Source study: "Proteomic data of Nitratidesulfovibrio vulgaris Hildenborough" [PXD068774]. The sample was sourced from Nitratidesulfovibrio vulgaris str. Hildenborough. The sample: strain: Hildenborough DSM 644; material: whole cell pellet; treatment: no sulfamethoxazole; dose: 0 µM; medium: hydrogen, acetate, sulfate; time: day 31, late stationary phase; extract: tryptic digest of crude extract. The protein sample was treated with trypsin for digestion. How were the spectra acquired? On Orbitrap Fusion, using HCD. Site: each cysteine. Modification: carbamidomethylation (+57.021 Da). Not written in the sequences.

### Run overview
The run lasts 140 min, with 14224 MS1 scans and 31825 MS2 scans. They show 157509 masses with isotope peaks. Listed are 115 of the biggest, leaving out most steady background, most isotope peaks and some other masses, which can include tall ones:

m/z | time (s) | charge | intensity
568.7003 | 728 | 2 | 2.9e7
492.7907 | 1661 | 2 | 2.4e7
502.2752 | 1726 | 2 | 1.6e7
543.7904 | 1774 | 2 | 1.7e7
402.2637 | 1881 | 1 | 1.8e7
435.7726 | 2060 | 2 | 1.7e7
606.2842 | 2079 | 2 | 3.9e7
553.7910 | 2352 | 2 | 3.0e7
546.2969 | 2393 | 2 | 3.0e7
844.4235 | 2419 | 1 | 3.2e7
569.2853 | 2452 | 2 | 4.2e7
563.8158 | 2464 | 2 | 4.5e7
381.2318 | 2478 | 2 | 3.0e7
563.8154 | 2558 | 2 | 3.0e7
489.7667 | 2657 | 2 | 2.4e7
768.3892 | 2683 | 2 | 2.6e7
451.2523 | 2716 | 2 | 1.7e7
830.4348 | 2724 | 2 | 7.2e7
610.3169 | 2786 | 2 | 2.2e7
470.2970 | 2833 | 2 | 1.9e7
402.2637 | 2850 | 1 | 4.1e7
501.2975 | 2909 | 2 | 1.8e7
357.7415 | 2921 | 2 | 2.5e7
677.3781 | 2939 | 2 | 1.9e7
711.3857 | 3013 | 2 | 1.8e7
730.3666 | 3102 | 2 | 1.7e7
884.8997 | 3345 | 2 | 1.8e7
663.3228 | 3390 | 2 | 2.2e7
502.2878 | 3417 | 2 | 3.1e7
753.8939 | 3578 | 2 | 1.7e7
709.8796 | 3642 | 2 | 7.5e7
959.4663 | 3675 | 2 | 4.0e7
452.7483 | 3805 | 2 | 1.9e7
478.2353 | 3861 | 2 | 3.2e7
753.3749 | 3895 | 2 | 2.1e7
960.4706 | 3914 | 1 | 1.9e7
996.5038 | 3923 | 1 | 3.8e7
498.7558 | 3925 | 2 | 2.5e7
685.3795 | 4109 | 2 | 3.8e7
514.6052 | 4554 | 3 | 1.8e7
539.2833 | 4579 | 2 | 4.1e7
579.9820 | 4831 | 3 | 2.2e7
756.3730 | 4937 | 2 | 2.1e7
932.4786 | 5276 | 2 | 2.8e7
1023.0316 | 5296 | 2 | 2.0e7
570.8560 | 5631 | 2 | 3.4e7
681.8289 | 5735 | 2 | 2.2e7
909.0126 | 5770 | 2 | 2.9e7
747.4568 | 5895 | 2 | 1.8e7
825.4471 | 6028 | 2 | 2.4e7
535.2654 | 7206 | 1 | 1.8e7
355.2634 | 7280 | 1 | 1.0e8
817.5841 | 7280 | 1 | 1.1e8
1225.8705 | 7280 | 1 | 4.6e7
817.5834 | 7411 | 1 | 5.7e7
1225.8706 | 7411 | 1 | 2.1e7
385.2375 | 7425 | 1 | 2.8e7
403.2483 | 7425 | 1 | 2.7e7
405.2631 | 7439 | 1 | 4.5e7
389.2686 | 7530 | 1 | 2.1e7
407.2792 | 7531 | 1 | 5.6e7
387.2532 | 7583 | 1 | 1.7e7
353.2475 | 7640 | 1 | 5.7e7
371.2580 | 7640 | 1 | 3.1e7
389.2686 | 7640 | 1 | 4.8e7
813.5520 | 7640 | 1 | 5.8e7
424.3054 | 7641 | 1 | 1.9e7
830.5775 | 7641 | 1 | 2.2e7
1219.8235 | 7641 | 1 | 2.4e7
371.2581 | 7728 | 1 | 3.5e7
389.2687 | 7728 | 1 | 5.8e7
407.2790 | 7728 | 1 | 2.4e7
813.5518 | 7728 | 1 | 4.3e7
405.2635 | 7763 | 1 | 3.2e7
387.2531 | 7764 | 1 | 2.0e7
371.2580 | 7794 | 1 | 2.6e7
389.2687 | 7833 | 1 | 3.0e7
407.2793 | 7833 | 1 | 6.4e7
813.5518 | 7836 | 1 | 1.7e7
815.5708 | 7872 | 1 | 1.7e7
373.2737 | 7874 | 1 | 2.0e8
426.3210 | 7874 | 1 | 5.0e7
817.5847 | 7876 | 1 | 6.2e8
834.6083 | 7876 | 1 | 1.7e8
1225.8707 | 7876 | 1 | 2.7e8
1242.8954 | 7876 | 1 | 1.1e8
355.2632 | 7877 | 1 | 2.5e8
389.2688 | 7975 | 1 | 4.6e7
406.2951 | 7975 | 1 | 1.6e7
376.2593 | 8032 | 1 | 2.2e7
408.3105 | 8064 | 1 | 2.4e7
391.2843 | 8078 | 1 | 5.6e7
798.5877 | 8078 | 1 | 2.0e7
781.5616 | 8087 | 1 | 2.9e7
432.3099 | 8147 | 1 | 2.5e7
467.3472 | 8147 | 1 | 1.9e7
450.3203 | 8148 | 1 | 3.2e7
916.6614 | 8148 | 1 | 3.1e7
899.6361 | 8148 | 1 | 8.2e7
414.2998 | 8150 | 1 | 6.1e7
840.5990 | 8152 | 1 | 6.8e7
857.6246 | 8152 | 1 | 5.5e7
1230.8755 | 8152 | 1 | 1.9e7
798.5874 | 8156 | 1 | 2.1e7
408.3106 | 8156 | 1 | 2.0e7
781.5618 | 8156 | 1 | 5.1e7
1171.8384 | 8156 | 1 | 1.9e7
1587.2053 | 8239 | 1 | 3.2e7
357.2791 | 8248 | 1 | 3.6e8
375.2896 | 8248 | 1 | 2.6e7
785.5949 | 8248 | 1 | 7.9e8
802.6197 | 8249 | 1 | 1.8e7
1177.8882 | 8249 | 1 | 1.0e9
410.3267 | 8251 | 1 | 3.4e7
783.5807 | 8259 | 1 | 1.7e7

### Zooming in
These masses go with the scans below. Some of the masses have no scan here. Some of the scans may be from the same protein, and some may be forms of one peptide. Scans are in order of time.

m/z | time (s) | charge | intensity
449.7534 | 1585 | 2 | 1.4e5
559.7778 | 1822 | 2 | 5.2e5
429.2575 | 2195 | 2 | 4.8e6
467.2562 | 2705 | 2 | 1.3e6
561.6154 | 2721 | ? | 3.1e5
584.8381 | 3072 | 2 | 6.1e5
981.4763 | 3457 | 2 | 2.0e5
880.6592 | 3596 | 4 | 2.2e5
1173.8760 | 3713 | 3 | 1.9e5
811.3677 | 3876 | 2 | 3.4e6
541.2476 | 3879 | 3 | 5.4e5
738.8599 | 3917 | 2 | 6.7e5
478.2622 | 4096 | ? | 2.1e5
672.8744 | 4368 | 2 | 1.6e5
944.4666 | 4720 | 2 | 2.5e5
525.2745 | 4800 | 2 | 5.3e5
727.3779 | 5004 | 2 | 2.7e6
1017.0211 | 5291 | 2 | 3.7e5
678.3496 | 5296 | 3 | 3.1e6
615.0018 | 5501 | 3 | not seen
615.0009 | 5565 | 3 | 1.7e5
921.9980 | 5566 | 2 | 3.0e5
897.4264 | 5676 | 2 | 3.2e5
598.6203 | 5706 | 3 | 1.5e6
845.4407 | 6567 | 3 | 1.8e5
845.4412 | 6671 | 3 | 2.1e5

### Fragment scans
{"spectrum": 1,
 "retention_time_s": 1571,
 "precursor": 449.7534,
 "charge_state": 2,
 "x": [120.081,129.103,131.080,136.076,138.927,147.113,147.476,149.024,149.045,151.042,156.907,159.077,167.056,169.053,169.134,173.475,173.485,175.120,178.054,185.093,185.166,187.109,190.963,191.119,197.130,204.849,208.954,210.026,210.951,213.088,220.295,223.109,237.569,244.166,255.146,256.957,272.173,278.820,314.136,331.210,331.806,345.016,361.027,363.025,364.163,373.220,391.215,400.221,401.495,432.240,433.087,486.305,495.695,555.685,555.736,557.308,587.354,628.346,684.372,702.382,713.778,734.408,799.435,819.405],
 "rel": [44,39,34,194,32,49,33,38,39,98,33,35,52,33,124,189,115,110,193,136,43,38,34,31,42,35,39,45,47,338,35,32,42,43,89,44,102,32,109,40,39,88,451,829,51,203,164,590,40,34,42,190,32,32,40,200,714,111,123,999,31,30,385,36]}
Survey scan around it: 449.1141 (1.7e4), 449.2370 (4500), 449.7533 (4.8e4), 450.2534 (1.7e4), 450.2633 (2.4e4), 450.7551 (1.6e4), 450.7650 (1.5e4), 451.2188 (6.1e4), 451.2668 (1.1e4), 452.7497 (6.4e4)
Candidate sequences:
1. VPDTLTPR [0.99]
Peak labels: 702.382 = y6, 587.354 = y5, 400.221 = y7 2+, 799.435 = y7, 213.088 = internal PD, 373.220 = y3, 486.305 = y4, 391.215 = y7-H2O 2+, 185.093 = internal PD-CO, 169.134 = a2, 684.372 = y6-H2O, 175.120 = y1, 314.136 = internal PDT, 272.173 = y2, 255.146 = y2-NH3, 197.130 = b2

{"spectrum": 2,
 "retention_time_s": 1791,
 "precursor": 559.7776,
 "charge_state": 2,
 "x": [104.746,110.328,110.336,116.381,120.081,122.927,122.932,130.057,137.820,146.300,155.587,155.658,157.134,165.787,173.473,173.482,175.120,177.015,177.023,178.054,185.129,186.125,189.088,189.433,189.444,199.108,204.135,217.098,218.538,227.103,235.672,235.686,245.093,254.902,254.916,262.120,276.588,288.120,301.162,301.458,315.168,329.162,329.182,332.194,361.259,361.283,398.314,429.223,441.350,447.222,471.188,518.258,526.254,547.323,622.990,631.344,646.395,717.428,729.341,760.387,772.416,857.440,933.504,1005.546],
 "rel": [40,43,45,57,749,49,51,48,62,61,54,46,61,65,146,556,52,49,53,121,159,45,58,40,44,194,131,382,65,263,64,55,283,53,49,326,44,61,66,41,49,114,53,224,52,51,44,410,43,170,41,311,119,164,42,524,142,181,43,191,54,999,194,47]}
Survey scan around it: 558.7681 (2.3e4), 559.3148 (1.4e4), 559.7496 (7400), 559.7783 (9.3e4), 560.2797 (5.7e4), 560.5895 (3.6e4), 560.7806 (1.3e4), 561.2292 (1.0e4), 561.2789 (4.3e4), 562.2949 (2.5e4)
Candidate sequences:
1. FNPELADQGK [0.99]
Peak labels: 857.440 = y8, 120.081 = immonium F, 631.344 = y6, 429.223 = y8 2+, 262.120 = b2, 518.258 = y5, 245.093 = b2-NH3, 227.103 = internal PE, 332.194 = y3, 199.108 = internal PE-CO, 760.387 = y7, 447.222 = y4, 204.135 = y2, 526.254 = internal PELAD, 315.168 = y3-NH3, 186.125 = y2-H2O, 471.188 = b4-NH3
Probable co-eluting peptide: LASEAVTTAVR (2+, m/z 559.32): 175.120 = y1, 185.129 = b2, 547.323 = y5, 646.395 = y6, 717.428 = y7, 933.504 = y9

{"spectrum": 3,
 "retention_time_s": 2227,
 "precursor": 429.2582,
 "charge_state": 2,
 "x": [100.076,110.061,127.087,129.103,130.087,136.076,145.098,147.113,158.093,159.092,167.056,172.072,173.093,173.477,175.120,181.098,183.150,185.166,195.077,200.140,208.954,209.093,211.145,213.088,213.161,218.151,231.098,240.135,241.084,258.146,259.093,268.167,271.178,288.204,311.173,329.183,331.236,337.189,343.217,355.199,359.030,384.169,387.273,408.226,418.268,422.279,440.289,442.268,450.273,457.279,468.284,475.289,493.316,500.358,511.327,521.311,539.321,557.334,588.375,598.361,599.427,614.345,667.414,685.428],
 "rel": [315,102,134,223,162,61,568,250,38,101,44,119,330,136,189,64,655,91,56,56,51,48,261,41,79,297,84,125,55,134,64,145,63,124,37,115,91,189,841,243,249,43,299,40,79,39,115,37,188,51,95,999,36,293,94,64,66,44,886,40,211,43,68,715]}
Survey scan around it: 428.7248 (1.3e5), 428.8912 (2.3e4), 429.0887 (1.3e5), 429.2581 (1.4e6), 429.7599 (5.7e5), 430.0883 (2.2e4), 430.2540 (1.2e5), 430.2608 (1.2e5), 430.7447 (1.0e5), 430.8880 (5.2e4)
Candidate sequences:
1. ATPLGSIAK [0.99]
Peak labels: 475.289 = y5, 588.375 = y6, 343.217 = y7 2+, 685.428 = y7, 183.150 = internal PL-CO, 145.098 = a2, 173.093 = b2, 218.151 = y2, 211.145 = internal PL, 147.113 = y1, 355.199 = internal PLGS, 129.103 = y1-H2O, 130.087 = y1-NH3, 268.167 = internal PLG, 258.146 = internal LGS, 240.135 = internal LGS-H2O, 329.183 = internal GSIA, 468.284 = internal PLGSI, 331.236 = y3, 418.268 = y4, 667.414 = y7-H2O, 539.321 = internal PLGSIA, 200.140 = y2-H2O, 457.279 = y5-H2O

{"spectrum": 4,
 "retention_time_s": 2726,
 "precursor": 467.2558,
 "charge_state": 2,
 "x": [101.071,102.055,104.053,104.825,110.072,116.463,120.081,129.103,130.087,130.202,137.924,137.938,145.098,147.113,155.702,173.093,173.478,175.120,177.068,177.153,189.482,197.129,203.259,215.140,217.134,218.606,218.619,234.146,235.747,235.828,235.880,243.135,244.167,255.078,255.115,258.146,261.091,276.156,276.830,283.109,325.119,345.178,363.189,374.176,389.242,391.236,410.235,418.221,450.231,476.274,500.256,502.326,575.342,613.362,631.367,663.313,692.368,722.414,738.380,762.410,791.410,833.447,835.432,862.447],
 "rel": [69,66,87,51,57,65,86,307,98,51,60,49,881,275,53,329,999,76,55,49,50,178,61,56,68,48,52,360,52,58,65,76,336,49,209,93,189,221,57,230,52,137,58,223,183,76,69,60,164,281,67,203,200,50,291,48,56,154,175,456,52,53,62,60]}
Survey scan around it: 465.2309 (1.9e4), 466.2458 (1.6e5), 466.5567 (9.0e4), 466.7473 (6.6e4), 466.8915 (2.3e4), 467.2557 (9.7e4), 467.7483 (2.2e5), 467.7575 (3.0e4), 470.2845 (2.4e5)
Candidate sequences:
1. NPFVLESK [0.99]
Peak labels: 234.146 = y2, 129.103 = y1-H2O, 476.274 = y4, 147.113 = y1, 575.342 = y5, 722.414 = y6, 345.178 = y3-H2O, 130.087 = y1-NH3, 120.081 = immonium F, 410.235 = y7 2+, 102.055 = immonium E, 363.189 = y3
Probable co-eluting peptide: TAMELLEK (2+, m/z 467.75): 173.093 = b2, 276.156 = y2, 389.242 = y3, 502.326 = y4, 631.367 = y5, 762.410 = y6, 833.447 = y7

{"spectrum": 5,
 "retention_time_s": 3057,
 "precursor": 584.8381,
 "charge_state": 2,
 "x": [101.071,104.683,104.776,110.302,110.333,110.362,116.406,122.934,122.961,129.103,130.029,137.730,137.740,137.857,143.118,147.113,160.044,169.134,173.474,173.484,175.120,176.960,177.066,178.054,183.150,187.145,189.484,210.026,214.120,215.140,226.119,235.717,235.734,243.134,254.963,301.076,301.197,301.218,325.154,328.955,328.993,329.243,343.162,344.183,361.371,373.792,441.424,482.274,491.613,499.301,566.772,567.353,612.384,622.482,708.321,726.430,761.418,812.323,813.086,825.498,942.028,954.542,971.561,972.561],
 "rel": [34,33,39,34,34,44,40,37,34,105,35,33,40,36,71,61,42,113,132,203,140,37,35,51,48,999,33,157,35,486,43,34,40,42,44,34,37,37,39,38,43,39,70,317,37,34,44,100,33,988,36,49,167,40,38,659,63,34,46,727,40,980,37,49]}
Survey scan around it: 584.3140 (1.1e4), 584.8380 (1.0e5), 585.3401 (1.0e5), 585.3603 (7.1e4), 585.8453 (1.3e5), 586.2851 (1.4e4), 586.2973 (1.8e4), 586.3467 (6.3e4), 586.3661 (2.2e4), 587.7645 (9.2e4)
Candidate sequences:
1. TLEVNIPAGVR [0.99]
Peak labels: 187.145 = a2, 499.301 = y5, 954.542 = y9, 825.498 = y8, 726.430 = y7, 215.140 = b2, 344.183 = b3, 612.384 = y6, 175.120 = y1, 482.274 = y5-NH3, 343.162 = internal EVN, 226.119 = internal PAG, 243.134 = internal LE, 325.154 = internal EVN-H2O, 214.120 = internal VN

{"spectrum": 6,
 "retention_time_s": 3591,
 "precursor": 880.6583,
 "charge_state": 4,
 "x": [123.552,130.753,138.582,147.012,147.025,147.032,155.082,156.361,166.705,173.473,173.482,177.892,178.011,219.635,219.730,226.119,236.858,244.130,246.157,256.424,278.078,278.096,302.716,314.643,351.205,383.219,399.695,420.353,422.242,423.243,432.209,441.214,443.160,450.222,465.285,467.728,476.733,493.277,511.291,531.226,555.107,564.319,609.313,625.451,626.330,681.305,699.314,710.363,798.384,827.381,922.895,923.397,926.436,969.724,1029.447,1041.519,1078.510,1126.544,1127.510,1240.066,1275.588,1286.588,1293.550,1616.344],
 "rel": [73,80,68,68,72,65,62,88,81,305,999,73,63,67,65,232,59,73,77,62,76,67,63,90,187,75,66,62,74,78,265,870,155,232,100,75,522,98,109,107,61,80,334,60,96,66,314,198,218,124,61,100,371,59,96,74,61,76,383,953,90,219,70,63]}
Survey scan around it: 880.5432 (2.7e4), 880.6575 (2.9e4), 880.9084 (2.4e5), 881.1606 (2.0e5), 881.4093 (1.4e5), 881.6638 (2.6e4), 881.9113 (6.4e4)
Candidate sequences:
1. QMAEAPAVTAAPGAPVAAAGEAGEN[+0.9840]CTVSETPEHAR [0.80]
Peak labels: 1240.066 = y25 2+, 1127.510 = y22 2+, 926.436 = y8, 609.313 = y5, 699.314 = b7, 226.119 = internal APG, 1286.588 = y11, 798.384 = b8, 710.363 = y6, 443.160 = b4-NH3, 511.291 = internal PAVTAA, 531.226 = b5, 923.397 = y17 2+ iso1, 493.277 = internal PGAPVA, 1029.447 = y20 2+, 1275.588 = y26 2+, 246.157 = y2, 1126.544 = y10, 383.219 = y3, 422.242 = internal PGAPV, 1041.519 = b11, 244.130 = internal TAA, 681.305 = b7-H2O, 922.895 = y17 2+

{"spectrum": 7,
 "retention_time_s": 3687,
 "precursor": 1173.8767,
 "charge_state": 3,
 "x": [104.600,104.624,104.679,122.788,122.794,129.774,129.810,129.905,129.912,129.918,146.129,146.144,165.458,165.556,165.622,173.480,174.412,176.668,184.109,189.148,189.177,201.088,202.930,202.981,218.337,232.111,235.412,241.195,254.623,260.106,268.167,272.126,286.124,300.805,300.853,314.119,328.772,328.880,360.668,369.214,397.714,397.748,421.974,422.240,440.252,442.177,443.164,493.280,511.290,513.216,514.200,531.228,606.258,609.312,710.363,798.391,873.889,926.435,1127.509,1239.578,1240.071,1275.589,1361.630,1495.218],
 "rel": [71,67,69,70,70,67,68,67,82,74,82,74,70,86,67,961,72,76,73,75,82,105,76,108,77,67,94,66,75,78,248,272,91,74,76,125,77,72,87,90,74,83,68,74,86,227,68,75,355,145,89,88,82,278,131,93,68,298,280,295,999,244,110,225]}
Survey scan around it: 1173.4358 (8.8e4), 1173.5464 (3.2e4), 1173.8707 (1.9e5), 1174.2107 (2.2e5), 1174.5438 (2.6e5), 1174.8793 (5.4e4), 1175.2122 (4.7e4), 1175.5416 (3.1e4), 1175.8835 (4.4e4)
Candidate sequences:
1. QMAEAPAVTAAPGAPVAAAGEAGEN[+0.9840]CTVSETPEHAR [0.70]
Peak labels: 1240.071 = y25 2+, 511.290 = internal PAVTAA, 926.435 = y8, 1127.509 = y22 2+, 609.312 = y5, 272.126 = internal AEA, 268.167 = internal PAV, 1275.589 = y26 2+, 442.177 = b4-H2O, 1495.218 = y31 2+, 513.216 = b5-H2O, 710.363 = y6, 314.119 = b3-NH3, 1361.630 = y28 2+, 798.391 = b8, 369.214 = internal PAVT, 514.200 = b5-NH3, 531.228 = b5, 440.252 = internal PAVTA, 260.106 = b2, 493.280 = internal PGAPVA, 422.240 = internal PGAPV, 443.164 = b4-NH3, 232.111 = a2

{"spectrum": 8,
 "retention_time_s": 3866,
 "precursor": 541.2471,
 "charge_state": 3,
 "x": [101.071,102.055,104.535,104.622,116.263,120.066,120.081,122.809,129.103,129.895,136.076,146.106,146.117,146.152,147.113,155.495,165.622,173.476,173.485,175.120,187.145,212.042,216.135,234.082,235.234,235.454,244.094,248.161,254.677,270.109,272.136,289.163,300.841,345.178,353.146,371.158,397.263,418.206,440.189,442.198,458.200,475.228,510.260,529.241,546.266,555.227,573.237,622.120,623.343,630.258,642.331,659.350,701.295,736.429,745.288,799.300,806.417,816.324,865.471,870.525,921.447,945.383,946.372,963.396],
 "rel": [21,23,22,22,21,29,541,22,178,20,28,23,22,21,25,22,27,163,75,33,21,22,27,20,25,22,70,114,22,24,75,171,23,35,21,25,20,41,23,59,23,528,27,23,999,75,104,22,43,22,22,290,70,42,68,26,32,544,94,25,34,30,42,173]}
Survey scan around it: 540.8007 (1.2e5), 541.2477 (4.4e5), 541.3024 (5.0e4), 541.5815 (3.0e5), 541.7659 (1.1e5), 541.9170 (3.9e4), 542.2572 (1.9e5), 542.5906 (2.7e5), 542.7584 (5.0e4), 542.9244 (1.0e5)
Candidate sequences:
1. APDGTMQDFLAGENR [0.99]
Peak labels: 546.266 = y5, 816.324 = b8, 120.081 = immonium F, 475.228 = y4, 659.350 = y6, 963.396 = b9, 289.163 = y2, 573.237 = b6, 555.227 = b6-H2O, 272.136 = y2-NH3, 701.295 = b7, 244.094 = internal QD, 442.198 = b5, 946.372 = b9-NH3, 418.206 = y3, 921.447 = y8, 175.120 = y1, 806.417 = y7, 945.383 = b9-H2O, 799.300 = b8-NH3, 371.158 = internal PDGT, 270.109 = internal PDG, 102.055 = immonium E, 458.200 = y4-NH3, 529.241 = y5-NH3, 630.258 = internal PDGTMQ, 101.071 = immonium Q

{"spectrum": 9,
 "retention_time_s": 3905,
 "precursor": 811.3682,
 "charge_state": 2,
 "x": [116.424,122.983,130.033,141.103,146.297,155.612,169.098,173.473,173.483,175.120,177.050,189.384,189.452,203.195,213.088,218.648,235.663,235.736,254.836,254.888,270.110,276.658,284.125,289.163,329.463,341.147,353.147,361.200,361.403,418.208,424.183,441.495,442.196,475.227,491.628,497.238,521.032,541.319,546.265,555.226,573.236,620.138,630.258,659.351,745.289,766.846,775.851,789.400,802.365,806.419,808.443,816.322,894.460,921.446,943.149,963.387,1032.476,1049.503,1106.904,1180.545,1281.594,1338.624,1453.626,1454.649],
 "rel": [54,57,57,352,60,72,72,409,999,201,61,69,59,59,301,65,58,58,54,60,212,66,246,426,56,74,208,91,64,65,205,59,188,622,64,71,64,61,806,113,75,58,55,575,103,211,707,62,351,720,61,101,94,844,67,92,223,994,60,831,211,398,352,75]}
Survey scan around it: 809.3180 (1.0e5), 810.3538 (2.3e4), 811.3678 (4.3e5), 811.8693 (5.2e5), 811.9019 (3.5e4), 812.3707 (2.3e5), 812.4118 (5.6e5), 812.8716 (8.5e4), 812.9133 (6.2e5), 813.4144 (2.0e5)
The same neutral mass as scan 8, in a different charge state. The peaks in common include that scan's y1, y2, y3, y4, y5, y6, y7 and y8.
Candidate sequences:
1. APDGTMQDFLAGENR [0.99]
Peak labels: 1049.503 = y9, 921.446 = y8, 1180.545 = y10, 546.265 = y5, 806.419 = y7, 775.851 = y14 2+, 475.227 = y4, 659.351 = y6, 289.163 = y2, 1338.624 = y12, 141.103 = a2, 802.365 = precursor-H2O 2+, 213.088 = internal PD, 284.125 = b3, 1032.476 = y9-NH3, 270.110 = internal PDG, 766.846 = y14-H2O 2+, 1281.594 = y11, 424.183 = b5-H2O, 175.120 = y1, 442.196 = b5, 555.226 = b6-H2O, 816.322 = b8, 963.387 = b9, 573.236 = b6, 341.147 = b4, 169.098 = b2, 418.208 = y3, 630.258 = internal PDGTMQ

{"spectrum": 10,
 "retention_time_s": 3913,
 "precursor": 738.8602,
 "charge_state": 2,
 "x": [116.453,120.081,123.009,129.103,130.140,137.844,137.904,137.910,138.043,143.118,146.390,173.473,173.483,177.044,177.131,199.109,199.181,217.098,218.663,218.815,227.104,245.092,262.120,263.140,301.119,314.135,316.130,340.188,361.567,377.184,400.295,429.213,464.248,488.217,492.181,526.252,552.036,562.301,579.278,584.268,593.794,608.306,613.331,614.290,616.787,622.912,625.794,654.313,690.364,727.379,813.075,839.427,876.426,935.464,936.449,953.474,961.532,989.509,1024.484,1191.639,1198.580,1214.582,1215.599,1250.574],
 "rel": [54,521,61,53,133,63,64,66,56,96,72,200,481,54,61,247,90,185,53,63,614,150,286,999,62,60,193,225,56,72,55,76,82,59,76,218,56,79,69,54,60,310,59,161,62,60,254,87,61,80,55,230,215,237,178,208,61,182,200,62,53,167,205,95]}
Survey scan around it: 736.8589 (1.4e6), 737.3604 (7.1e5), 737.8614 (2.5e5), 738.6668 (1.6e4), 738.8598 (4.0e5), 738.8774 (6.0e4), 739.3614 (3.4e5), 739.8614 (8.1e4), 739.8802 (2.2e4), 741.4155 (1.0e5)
Compared with scan 2, the neutral mass is about 358.17 Da heavier. Recurring here: that scan's b2. Shifted by that mass: that scan's y2 to 562.301 (y5 here), y3 to 690.364 (y6 here), y5 to 876.426 (y8 here), y6 to 989.509 (y9 here), y8 to 1215.599 (y11 here).
Candidate sequences:
1. FNPELADQGKNPF [0.99]
Peak labels: 263.140 = y2, 120.081 = immonium F, 608.306 = y11 2+, 262.120 = b2, 340.188 = internal PEL, 526.252 = internal PELAD, 876.426 = y8, 1215.599 = y11, 989.509 = y9, 1214.582 = b11, 245.092 = b2-NH3, 654.313 = internal PELADQ, 562.301 = y5, 429.213 = internal DQGK, 377.184 = y3, 690.364 = y6, 488.217 = b4, 584.268 = b5-NH3, 1198.580 = y11-NH3

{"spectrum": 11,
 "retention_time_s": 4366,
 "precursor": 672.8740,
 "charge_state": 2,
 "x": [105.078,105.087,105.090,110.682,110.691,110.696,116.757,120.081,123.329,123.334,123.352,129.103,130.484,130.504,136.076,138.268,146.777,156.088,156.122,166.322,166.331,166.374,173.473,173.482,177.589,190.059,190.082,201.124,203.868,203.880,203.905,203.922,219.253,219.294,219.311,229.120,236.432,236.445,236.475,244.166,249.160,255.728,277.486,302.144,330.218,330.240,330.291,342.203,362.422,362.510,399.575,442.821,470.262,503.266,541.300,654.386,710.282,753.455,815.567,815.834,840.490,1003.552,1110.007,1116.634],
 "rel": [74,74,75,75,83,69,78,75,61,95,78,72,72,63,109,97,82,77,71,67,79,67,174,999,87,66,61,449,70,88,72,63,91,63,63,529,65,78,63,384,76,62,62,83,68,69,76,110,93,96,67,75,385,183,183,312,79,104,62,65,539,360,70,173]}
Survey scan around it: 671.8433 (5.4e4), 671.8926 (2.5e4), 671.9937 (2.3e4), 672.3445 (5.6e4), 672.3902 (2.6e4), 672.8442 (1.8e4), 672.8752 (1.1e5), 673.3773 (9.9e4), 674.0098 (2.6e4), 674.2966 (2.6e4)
Candidate sequences:
1. VELQAKVDSLDK [0.90]
Peak labels: 229.120 = b2, 201.124 = a2, 470.262 = b4, 1003.552 = y9, 541.300 = b5, 1116.634 = y10, 342.203 = b3, 129.103 = y1-H2O

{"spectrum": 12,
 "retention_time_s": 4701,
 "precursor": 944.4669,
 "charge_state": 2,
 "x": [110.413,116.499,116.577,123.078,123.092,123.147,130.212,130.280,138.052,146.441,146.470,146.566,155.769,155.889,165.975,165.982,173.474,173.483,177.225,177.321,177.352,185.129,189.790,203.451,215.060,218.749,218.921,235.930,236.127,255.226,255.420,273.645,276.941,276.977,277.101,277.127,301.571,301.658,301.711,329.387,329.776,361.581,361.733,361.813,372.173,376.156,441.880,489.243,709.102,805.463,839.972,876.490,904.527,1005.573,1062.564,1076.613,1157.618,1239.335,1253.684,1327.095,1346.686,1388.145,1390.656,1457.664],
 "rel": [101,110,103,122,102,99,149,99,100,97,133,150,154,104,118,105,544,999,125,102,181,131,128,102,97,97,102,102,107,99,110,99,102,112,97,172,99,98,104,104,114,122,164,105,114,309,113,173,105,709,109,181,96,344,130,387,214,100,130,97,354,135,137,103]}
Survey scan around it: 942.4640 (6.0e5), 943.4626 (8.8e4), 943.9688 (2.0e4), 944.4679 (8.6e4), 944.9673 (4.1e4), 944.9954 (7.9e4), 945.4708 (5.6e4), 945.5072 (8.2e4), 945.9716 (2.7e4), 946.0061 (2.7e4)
Candidate sequences:
1. LAGQGDPGMGGAPAGDLYLK [0.60]
Peak labels: 1346.686 = y14, 876.490 = y8, 185.129 = b2

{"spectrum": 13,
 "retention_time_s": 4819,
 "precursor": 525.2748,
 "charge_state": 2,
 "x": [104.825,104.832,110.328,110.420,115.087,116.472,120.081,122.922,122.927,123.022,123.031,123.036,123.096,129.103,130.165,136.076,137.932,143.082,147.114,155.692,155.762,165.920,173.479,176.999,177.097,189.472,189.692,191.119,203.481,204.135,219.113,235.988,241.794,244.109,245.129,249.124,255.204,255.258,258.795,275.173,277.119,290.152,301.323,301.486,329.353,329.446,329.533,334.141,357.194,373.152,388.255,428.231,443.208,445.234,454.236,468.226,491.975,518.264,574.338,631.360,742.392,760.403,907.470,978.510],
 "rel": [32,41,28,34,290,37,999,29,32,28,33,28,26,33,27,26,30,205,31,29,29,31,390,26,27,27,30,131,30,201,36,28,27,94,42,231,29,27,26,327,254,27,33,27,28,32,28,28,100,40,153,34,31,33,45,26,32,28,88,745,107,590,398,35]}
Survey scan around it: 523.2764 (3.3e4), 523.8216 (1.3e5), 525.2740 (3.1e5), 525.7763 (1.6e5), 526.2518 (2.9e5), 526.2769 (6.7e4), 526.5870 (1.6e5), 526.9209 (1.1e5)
Candidate sequences:
1. AAFEGWLAGK [0.99]
Peak labels: 120.081 = immonium F, 631.360 = y6, 760.403 = y7, 907.470 = y8, 275.173 = y3, 115.087 = a2, 277.119 = internal FE, 249.124 = internal FE-CO, 143.082 = b2, 204.135 = y2, 388.255 = y4, 191.119 = internal AF-CO, 742.392 = y7-H2O, 357.194 = internal GWL, 244.109 = internal GW, 574.338 = y5, 454.236 = y8 2+, 373.152 = internal EGW, 219.113 = internal AF, 978.510 = y9, 428.231 = internal GWLA, 445.234 = y8-H2O 2+, 129.103 = y1-H2O, 147.114 = y1, 334.141 = internal FEG, 290.152 = b3

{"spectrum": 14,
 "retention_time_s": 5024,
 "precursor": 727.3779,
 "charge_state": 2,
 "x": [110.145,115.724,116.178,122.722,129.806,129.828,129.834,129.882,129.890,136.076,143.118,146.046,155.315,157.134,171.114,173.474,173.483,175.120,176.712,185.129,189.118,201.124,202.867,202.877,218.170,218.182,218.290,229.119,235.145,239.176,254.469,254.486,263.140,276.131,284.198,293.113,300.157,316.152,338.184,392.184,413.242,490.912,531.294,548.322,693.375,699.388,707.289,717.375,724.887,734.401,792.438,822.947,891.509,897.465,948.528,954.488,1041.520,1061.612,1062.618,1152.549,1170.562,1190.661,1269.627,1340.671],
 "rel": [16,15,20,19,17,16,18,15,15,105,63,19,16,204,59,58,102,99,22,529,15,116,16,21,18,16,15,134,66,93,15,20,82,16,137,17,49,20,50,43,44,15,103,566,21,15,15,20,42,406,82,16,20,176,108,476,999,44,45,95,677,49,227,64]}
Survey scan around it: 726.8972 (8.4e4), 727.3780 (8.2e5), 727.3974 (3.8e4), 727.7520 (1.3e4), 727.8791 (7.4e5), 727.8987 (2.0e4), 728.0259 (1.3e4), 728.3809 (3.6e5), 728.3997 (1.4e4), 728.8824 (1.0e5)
Candidate sequences:
1. LAVESGYWPLYR [0.99]
Peak labels: 1041.520 = y8, 1170.562 = y9, 548.322 = y4, 185.129 = b2, 954.488 = y7, 734.401 = y5, 1269.627 = y10, 157.134 = a2, 897.465 = y6, 284.198 = b3, 229.119 = internal VE, 201.124 = internal VE-CO, 136.076 = immonium Y, 531.294 = y4-NH3, 175.120 = y1, 1152.549 = y9-H2O, 1340.671 = y11, 143.118 = internal AV-CO, 171.114 = internal AV, 338.184 = y2, 300.157 = internal AVE, 413.242 = b4, 717.375 = y5-NH3, 316.152 = internal VES
Probable co-eluting peptide: VYELGVVANYVAR (2+, m/z 726.90): 263.140 = b2, 392.184 = b3, 693.375 = y6, 792.438 = y7, 891.509 = y8, 948.528 = y9, 1061.612 = y10, 1190.661 = y11

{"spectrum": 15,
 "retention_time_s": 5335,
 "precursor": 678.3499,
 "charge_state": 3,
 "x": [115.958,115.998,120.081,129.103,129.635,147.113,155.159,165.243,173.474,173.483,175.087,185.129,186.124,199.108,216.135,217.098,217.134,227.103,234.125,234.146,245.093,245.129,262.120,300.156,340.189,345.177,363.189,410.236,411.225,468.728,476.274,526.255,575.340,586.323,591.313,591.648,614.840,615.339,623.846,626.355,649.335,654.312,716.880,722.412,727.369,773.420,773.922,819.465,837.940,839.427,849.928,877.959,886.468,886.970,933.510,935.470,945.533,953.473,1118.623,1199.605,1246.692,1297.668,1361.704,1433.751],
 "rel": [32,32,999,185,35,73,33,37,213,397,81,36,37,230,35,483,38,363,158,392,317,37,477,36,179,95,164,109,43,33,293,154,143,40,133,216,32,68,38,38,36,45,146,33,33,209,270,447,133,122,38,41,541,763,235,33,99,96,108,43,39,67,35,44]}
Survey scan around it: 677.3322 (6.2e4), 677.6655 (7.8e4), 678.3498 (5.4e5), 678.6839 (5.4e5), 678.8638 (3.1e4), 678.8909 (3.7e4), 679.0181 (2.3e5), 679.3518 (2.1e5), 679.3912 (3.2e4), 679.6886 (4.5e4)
Compared with scan 10, this peptide measures about 556.32 Da heavier. Recurring here: that scan's b2. Moved by the same mass, divided by the ion's charge: that scan's y2 to 819.465 (y7 here), y3 to 933.510 (y8 here), y5 to 1118.623 (y10 here), y6 to 1246.692 (y11 here), y11 2+ to 886.468 (y16 2+ here).
Candidate sequences:
1. FNPELADQGKNPFVLESK [0.99]
Peak labels: 120.081 = immonium F, 886.970 = y16 2+ iso1, 886.468 = y16 2+, 262.120 = b2, 819.465 = y7, 234.146 = y2, 227.103 = internal PE, 245.093 = b2-NH3, 476.274 = y4, 773.922 = y14 2+ iso1, 933.510 = y8, 199.108 = internal PE-CO, 591.648 = y16 3+ iso1, 773.420 = y14 2+, 129.103 = y1-H2O, 340.189 = internal PEL, 363.189 = y3, 234.125 = a2, 526.255 = internal PELAD, 716.880 = y13 2+, 575.340 = y5, 837.940 = y15 2+, 591.313 = y16 3+, 410.236 = y7 2+, 1118.623 = y10, 345.177 = y3-H2O, 147.113 = y1, 654.312 = internal PELADQ, 411.225 = internal PELA, 877.959 = y16-NH3 2+, 586.323 = internal PFVLE, 1246.692 = y11, 217.134 = internal PF-CO, 623.846 = y11 2+, 245.129 = internal PF, 186.124 = internal GK, 300.156 = internal LAD, 185.129 = internal LA, 216.135 = y2-H2O, 1361.704 = y12, 722.412 = y6, 614.840 = y11-H2O 2+

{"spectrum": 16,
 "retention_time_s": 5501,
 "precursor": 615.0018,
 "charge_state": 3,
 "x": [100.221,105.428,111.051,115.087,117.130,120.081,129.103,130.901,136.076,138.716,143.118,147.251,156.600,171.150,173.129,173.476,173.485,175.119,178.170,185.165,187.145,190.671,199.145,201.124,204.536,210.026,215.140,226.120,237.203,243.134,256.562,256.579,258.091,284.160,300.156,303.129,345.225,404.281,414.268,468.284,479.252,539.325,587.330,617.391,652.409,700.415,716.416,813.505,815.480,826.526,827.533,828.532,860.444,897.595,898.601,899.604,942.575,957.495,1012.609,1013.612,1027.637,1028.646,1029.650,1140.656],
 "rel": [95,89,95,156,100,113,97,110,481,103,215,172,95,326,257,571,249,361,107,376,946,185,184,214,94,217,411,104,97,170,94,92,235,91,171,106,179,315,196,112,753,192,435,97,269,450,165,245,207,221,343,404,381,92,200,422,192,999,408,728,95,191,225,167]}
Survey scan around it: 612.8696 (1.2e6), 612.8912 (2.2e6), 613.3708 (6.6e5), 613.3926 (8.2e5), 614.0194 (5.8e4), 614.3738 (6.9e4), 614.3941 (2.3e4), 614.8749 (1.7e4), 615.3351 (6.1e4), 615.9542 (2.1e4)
Candidate sequences:
1. GPSLIIAYAPCINQGIR [0.99]
Peak labels: 957.495 = y8, 479.252 = y8 2+, 136.076 = immonium Y, 700.415 = y6, 587.330 = y5, 860.444 = y7, 175.119 = y1, 652.409 = b7, 815.480 = b8, 345.225 = y3, 468.284 = b5

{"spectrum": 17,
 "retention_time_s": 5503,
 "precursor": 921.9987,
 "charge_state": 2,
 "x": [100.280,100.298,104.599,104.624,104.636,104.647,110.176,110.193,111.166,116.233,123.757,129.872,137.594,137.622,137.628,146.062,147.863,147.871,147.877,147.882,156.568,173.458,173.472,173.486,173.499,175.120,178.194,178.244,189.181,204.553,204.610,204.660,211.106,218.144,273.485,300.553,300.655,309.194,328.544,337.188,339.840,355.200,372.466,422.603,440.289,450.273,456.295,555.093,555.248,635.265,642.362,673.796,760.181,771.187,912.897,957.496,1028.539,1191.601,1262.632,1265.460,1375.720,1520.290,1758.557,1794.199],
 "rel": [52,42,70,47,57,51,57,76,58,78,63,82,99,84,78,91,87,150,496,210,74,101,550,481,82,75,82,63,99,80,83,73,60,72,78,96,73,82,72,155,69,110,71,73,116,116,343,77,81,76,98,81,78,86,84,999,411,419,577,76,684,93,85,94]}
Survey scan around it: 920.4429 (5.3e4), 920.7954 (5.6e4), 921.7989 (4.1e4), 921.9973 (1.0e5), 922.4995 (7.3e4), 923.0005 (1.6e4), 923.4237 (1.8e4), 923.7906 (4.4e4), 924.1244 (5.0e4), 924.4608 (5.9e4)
Candidate sequences:
1. GPSLIIAYAPCINQGIR [0.90]
Peak labels: 957.496 = y8, 1375.720 = y12, 1262.632 = y11, 1191.601 = y10, 1028.539 = y9, 337.188 = b4-H2O, 450.273 = b5-H2O, 355.200 = b4, 175.120 = y1

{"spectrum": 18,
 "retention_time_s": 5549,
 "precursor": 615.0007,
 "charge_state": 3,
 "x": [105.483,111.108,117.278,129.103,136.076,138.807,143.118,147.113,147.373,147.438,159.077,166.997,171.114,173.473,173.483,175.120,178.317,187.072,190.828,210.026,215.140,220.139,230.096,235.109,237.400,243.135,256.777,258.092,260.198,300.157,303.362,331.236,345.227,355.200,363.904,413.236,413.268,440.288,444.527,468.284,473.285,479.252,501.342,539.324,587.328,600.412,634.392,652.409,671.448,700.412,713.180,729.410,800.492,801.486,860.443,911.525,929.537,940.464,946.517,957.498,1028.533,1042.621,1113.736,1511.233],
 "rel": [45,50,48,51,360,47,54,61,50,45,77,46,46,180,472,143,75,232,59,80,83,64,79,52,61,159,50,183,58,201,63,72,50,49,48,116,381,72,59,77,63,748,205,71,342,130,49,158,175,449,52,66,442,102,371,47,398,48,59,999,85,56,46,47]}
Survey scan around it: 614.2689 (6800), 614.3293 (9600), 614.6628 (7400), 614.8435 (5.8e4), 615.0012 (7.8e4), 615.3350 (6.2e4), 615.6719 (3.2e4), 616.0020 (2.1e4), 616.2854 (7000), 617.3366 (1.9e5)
Same neutral mass as scan 17, at another charge. Shared peaks include that scan's b4, y1, y8 and y9.
Candidate sequences:
1. GPSLIIAYAPCINQGIR [0.99]
Peak labels: 957.498 = y8, 479.252 = y8 2+, 700.412 = y6, 860.443 = y7, 136.076 = immonium Y, 587.328 = y5, 258.092 = internal PC, 652.409 = b7, 175.120 = y1, 1028.533 = y9, 230.096 = internal PC-CO, 468.284 = b5, 440.288 = a5, 473.285 = y4, 143.118 = internal GI-CO, 235.109 = internal AY, 345.227 = y3, 355.200 = b4, 634.392 = b7-H2O, 940.464 = y8-NH3, 171.114 = internal GI

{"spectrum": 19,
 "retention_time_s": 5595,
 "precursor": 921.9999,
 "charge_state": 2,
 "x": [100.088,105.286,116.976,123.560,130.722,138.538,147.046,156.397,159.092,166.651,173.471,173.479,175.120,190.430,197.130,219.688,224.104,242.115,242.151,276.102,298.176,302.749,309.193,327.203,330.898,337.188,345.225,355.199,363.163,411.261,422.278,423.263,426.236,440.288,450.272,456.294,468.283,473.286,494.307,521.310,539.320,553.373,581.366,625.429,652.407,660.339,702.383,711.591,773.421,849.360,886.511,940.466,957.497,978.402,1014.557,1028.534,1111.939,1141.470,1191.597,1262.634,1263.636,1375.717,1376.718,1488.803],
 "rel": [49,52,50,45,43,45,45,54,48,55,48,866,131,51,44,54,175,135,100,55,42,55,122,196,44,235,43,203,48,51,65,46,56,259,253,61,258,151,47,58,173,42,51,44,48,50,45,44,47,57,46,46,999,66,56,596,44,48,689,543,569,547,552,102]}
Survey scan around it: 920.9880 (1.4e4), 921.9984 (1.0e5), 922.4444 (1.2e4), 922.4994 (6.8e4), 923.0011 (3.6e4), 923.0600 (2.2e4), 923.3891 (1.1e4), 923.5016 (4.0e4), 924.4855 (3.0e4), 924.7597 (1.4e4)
Same neutral mass as scan 16, in a different charge state, but 2 min later. Recurring here: that scan's b5, b7, y1, y3 and y8.
Candidate sequences:
1. GPSLIIAYAPCINQGIR [0.99]
Peak labels: 957.497 = y8, 1191.597 = y10, 1028.534 = y9, 1263.636 = y11 iso1, 1376.718 = y12 iso1, 1375.717 = y12, 1262.634 = y11, 440.288 = a5, 468.283 = b5, 450.272 = b5-H2O, 337.188 = b4-H2O, 355.199 = b4, 327.203 = a4, 224.104 = b3-H2O, 473.286 = y4, 242.115 = b3, 175.120 = y1, 1488.803 = y13, 411.261 = internal PSLI, 581.366 = b6, 652.407 = b7, 886.511 = b9, 940.466 = y8-NH3, 345.225 = y3, 553.373 = a6, 298.176 = internal PSL

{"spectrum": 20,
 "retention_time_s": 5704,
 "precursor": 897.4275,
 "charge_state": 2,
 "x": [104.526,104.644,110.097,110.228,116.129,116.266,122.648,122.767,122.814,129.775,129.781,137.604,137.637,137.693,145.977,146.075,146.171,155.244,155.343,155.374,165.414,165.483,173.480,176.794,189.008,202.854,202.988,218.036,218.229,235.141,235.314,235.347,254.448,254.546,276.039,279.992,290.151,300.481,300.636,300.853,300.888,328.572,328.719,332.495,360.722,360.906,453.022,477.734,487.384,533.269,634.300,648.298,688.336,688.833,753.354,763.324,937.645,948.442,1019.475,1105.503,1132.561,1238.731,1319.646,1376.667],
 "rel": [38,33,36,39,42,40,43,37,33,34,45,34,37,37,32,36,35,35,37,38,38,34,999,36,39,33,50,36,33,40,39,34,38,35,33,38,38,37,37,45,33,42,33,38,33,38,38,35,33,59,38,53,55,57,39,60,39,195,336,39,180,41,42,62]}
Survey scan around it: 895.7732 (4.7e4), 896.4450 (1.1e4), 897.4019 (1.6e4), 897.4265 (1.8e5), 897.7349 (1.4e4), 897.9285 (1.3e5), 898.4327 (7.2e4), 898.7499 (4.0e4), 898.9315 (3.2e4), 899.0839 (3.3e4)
Compared with scan 13, the neutral mass is about 744.31 Da heavier. Recurring here: that scan's b3. Shifted by that mass: that scan's y2 to 948.442 (y9 here), y3 to 1019.475 (y10 here), y4 to 1132.561 (y11 here).
Candidate sequences:
1. AAFEGWLAGKDDAEASR [0.99]
Peak labels: 1019.475 = y10, 948.442 = y9, 1132.561 = y11, 763.324 = y7, 533.269 = y5, 688.833 = y13 2+ iso1, 688.336 = y13 2+, 648.298 = y6, 290.151 = b3

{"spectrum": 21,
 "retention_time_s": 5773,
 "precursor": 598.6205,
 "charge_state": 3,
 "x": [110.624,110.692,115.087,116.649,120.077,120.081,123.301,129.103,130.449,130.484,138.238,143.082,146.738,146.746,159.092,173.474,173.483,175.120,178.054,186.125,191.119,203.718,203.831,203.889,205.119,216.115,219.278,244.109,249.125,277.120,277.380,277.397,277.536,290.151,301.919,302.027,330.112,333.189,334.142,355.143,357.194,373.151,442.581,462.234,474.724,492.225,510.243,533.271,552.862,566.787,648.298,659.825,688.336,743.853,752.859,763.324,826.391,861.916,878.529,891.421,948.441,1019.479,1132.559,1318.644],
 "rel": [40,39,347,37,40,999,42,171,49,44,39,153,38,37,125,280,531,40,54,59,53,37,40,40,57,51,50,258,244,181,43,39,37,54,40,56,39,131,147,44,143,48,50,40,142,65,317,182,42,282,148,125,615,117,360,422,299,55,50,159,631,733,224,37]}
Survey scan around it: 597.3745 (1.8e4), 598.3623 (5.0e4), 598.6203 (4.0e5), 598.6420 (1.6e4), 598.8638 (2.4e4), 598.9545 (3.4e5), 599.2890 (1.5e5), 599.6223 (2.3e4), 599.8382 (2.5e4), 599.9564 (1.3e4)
The same neutral mass as scan 20, in a different charge state. Shared peaks include scan 20's b3, y5, y6, y7, y9, y10, y11 and y13 2+.
Candidate sequences:
1. AAFEGWLAGKDDAEASR [0.99]
Peak labels: 120.081 = immonium F, 1019.479 = y10, 948.441 = y9, 688.336 = y13 2+, 763.324 = y7, 752.859 = y14 2+, 115.087 = a2, 510.243 = y10 2+, 826.391 = y15 2+, 566.787 = y11 2+, 244.109 = internal GW, 249.125 = internal FE-CO, 1132.559 = y11, 533.271 = y5, 277.120 = internal FE, 891.421 = y8, 143.082 = b2, 648.298 = y6, 334.142 = internal FEG, 357.194 = internal GWL, 474.724 = y9 2+, 333.189 = y3, 159.092 = immonium W, 659.825 = y12 2+, 743.853 = y14-H2O 2+, 186.125 = internal GK, 861.916 = y16 2+, 290.151 = b3, 216.115 = internal GW-CO, 373.151 = internal EGW, 355.143 = internal EGW-H2O, 175.120 = y1, 462.234 = y4, 1318.644 = y12

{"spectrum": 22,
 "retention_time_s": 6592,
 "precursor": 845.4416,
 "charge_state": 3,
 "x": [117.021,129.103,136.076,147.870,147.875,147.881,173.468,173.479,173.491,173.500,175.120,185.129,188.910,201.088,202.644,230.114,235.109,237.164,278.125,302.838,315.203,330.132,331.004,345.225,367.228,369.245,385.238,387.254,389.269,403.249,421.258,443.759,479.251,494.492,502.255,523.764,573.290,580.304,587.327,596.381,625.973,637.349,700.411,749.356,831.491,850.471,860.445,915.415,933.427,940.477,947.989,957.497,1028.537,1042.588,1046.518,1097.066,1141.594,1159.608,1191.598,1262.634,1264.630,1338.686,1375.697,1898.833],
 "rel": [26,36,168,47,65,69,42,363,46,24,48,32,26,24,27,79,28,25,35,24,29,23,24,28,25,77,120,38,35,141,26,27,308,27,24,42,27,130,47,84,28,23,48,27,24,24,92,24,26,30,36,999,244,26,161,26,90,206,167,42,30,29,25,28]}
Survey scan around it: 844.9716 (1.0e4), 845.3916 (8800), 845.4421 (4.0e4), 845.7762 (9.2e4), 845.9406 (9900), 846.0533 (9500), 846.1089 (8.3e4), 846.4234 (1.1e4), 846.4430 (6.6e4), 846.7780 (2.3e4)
Relative to scan 19, the neutral mass is about 691.32 Da heavier. Shared peaks include scan 19's y1, y3, y8, y9, y10 and y11. Moved by the same mass: scan 19's b3 to 933.427 (b9 here), b4 to 1046.518 (b10 here), b5 to 1159.608 (b11 here).
Candidate sequences:
1. EAEAYKGPSLIIAYAPCINQGIR [0.99]
Peak labels: 957.497 = y8, 479.251 = y8 2+, 1028.537 = y9, 1159.608 = b11, 136.076 = immonium Y, 1191.598 = y10, 1046.518 = b10, 580.304 = b11 2+, 860.445 = y7, 1141.594 = b11-H2O, 700.411 = y6, 175.120 = y1, 587.327 = y5, 1262.634 = y11, 523.764 = b10 2+, 185.129 = internal IA, 940.477 = y8-NH3, 235.109 = internal AY, 345.225 = y3, 749.356 = b7, 933.427 = b9, 915.415 = b9-H2O, 201.088 = b2, 330.132 = b3

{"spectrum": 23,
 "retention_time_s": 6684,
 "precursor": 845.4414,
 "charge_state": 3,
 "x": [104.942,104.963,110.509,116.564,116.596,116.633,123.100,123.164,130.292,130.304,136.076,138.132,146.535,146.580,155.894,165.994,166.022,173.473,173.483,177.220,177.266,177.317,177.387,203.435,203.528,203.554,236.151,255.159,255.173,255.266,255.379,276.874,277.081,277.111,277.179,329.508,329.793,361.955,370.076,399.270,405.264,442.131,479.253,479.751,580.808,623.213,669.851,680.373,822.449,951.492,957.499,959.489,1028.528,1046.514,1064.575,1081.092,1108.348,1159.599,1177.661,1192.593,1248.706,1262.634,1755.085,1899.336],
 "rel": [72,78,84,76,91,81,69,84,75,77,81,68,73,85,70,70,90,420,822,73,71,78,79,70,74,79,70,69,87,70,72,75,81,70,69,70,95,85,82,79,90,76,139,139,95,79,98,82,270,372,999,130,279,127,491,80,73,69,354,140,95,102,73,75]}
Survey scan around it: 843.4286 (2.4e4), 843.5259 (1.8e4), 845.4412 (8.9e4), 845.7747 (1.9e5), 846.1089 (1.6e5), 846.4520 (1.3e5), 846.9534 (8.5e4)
Same precursor as scan 22, but 2 min later. Shared peaks include scan 22's b10, b11, y8, y8 2+, y9 and y11.
Candidate sequences:
1. EAEAYKGPSLIIAYAPCINQGIR [0.60]
Peak labels: 957.499 = y8, 1028.528 = y9, 479.751 = y8 2+ iso1, 479.253 = y8 2+, 1046.514 = b10, 1262.634 = y11, 136.076 = immonium Y, 1159.599 = b11

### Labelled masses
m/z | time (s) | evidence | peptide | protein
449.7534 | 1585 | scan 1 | VPDTLTPR | DnaJ protein, putative (Q72AW4)
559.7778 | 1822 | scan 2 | FNPELADQGK | poR
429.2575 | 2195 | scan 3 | ATPLGSIAK | poR
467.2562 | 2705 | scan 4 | NPFVLESK | poR
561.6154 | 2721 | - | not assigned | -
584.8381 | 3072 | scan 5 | TLEVNIPAGVR | DnaJ protein, putative (Q72AW4)
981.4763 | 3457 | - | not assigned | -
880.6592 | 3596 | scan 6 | QMAEAPAVTAAPGAPVAAAGEAGEN[+0.9840]CTVSETPEHAR (uncertain) | poR, if the peptide is right
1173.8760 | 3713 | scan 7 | QMAEAPAVTAAPGAPVAAAGEAGEN[+0.9840]CTVSETPEHAR (uncertain) | poR, if the peptide is right
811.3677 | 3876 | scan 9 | APDGTMQDFLAGENR | poR
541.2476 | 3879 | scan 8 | APDGTMQDFLAGENR | poR
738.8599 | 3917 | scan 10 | FNPELADQGKNPF | poR
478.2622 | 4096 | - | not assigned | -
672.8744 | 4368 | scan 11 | VELQAKVDSLDK | -
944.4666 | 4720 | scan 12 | LAGQGDPGMGGAPAGDLYLK (uncertain) | DnaJ protein, putative (Q72AW4), if the peptide is right
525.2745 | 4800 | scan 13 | AAFEGWLAGK | poR
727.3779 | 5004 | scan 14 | LAVESGYWPLYR | poR
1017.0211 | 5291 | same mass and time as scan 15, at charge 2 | FNPELADQGKNPFVLESK | poR
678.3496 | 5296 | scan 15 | FNPELADQGKNPFVLESK | poR
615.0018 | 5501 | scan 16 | GPSLIIAYAPCINQGIR | poR
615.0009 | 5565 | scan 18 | GPSLIIAYAPCINQGIR | poR
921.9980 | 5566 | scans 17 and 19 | GPSLIIAYAPCINQGIR | poR
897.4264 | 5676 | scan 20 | AAFEGWLAGKDDAEASR | poR
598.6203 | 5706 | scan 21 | AAFEGWLAGKDDAEASR | poR
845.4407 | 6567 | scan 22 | EAEAYKGPSLIIAYAPCINQGIR | poR
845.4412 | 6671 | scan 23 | EAEAYKGPSLIIAYAPCINQGIR (uncertain) | poR, if the peptide is right

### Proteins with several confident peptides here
- Scans 1 and 5: 2 peptides of DnaJ protein, putative (DVU_1876, Q72AW4). These scans cover residues 173-183 and 289-296 of its 316 residues. Scan 12 may belong here too.
- Scans 2, 3, 4, 8, 9, 10, 13, 14, 15, 16, 17, 18, 19, 20, 21 and 22: 11 peptides of Pyruvate:ferredoxin oxidoreductase (poR, Q726T1). These scans cover residues 908-924, 1005-1013, 1056-1078 and 1090-1134 of its 1215 residues. Scans 6, 7 and 23 may belong here too.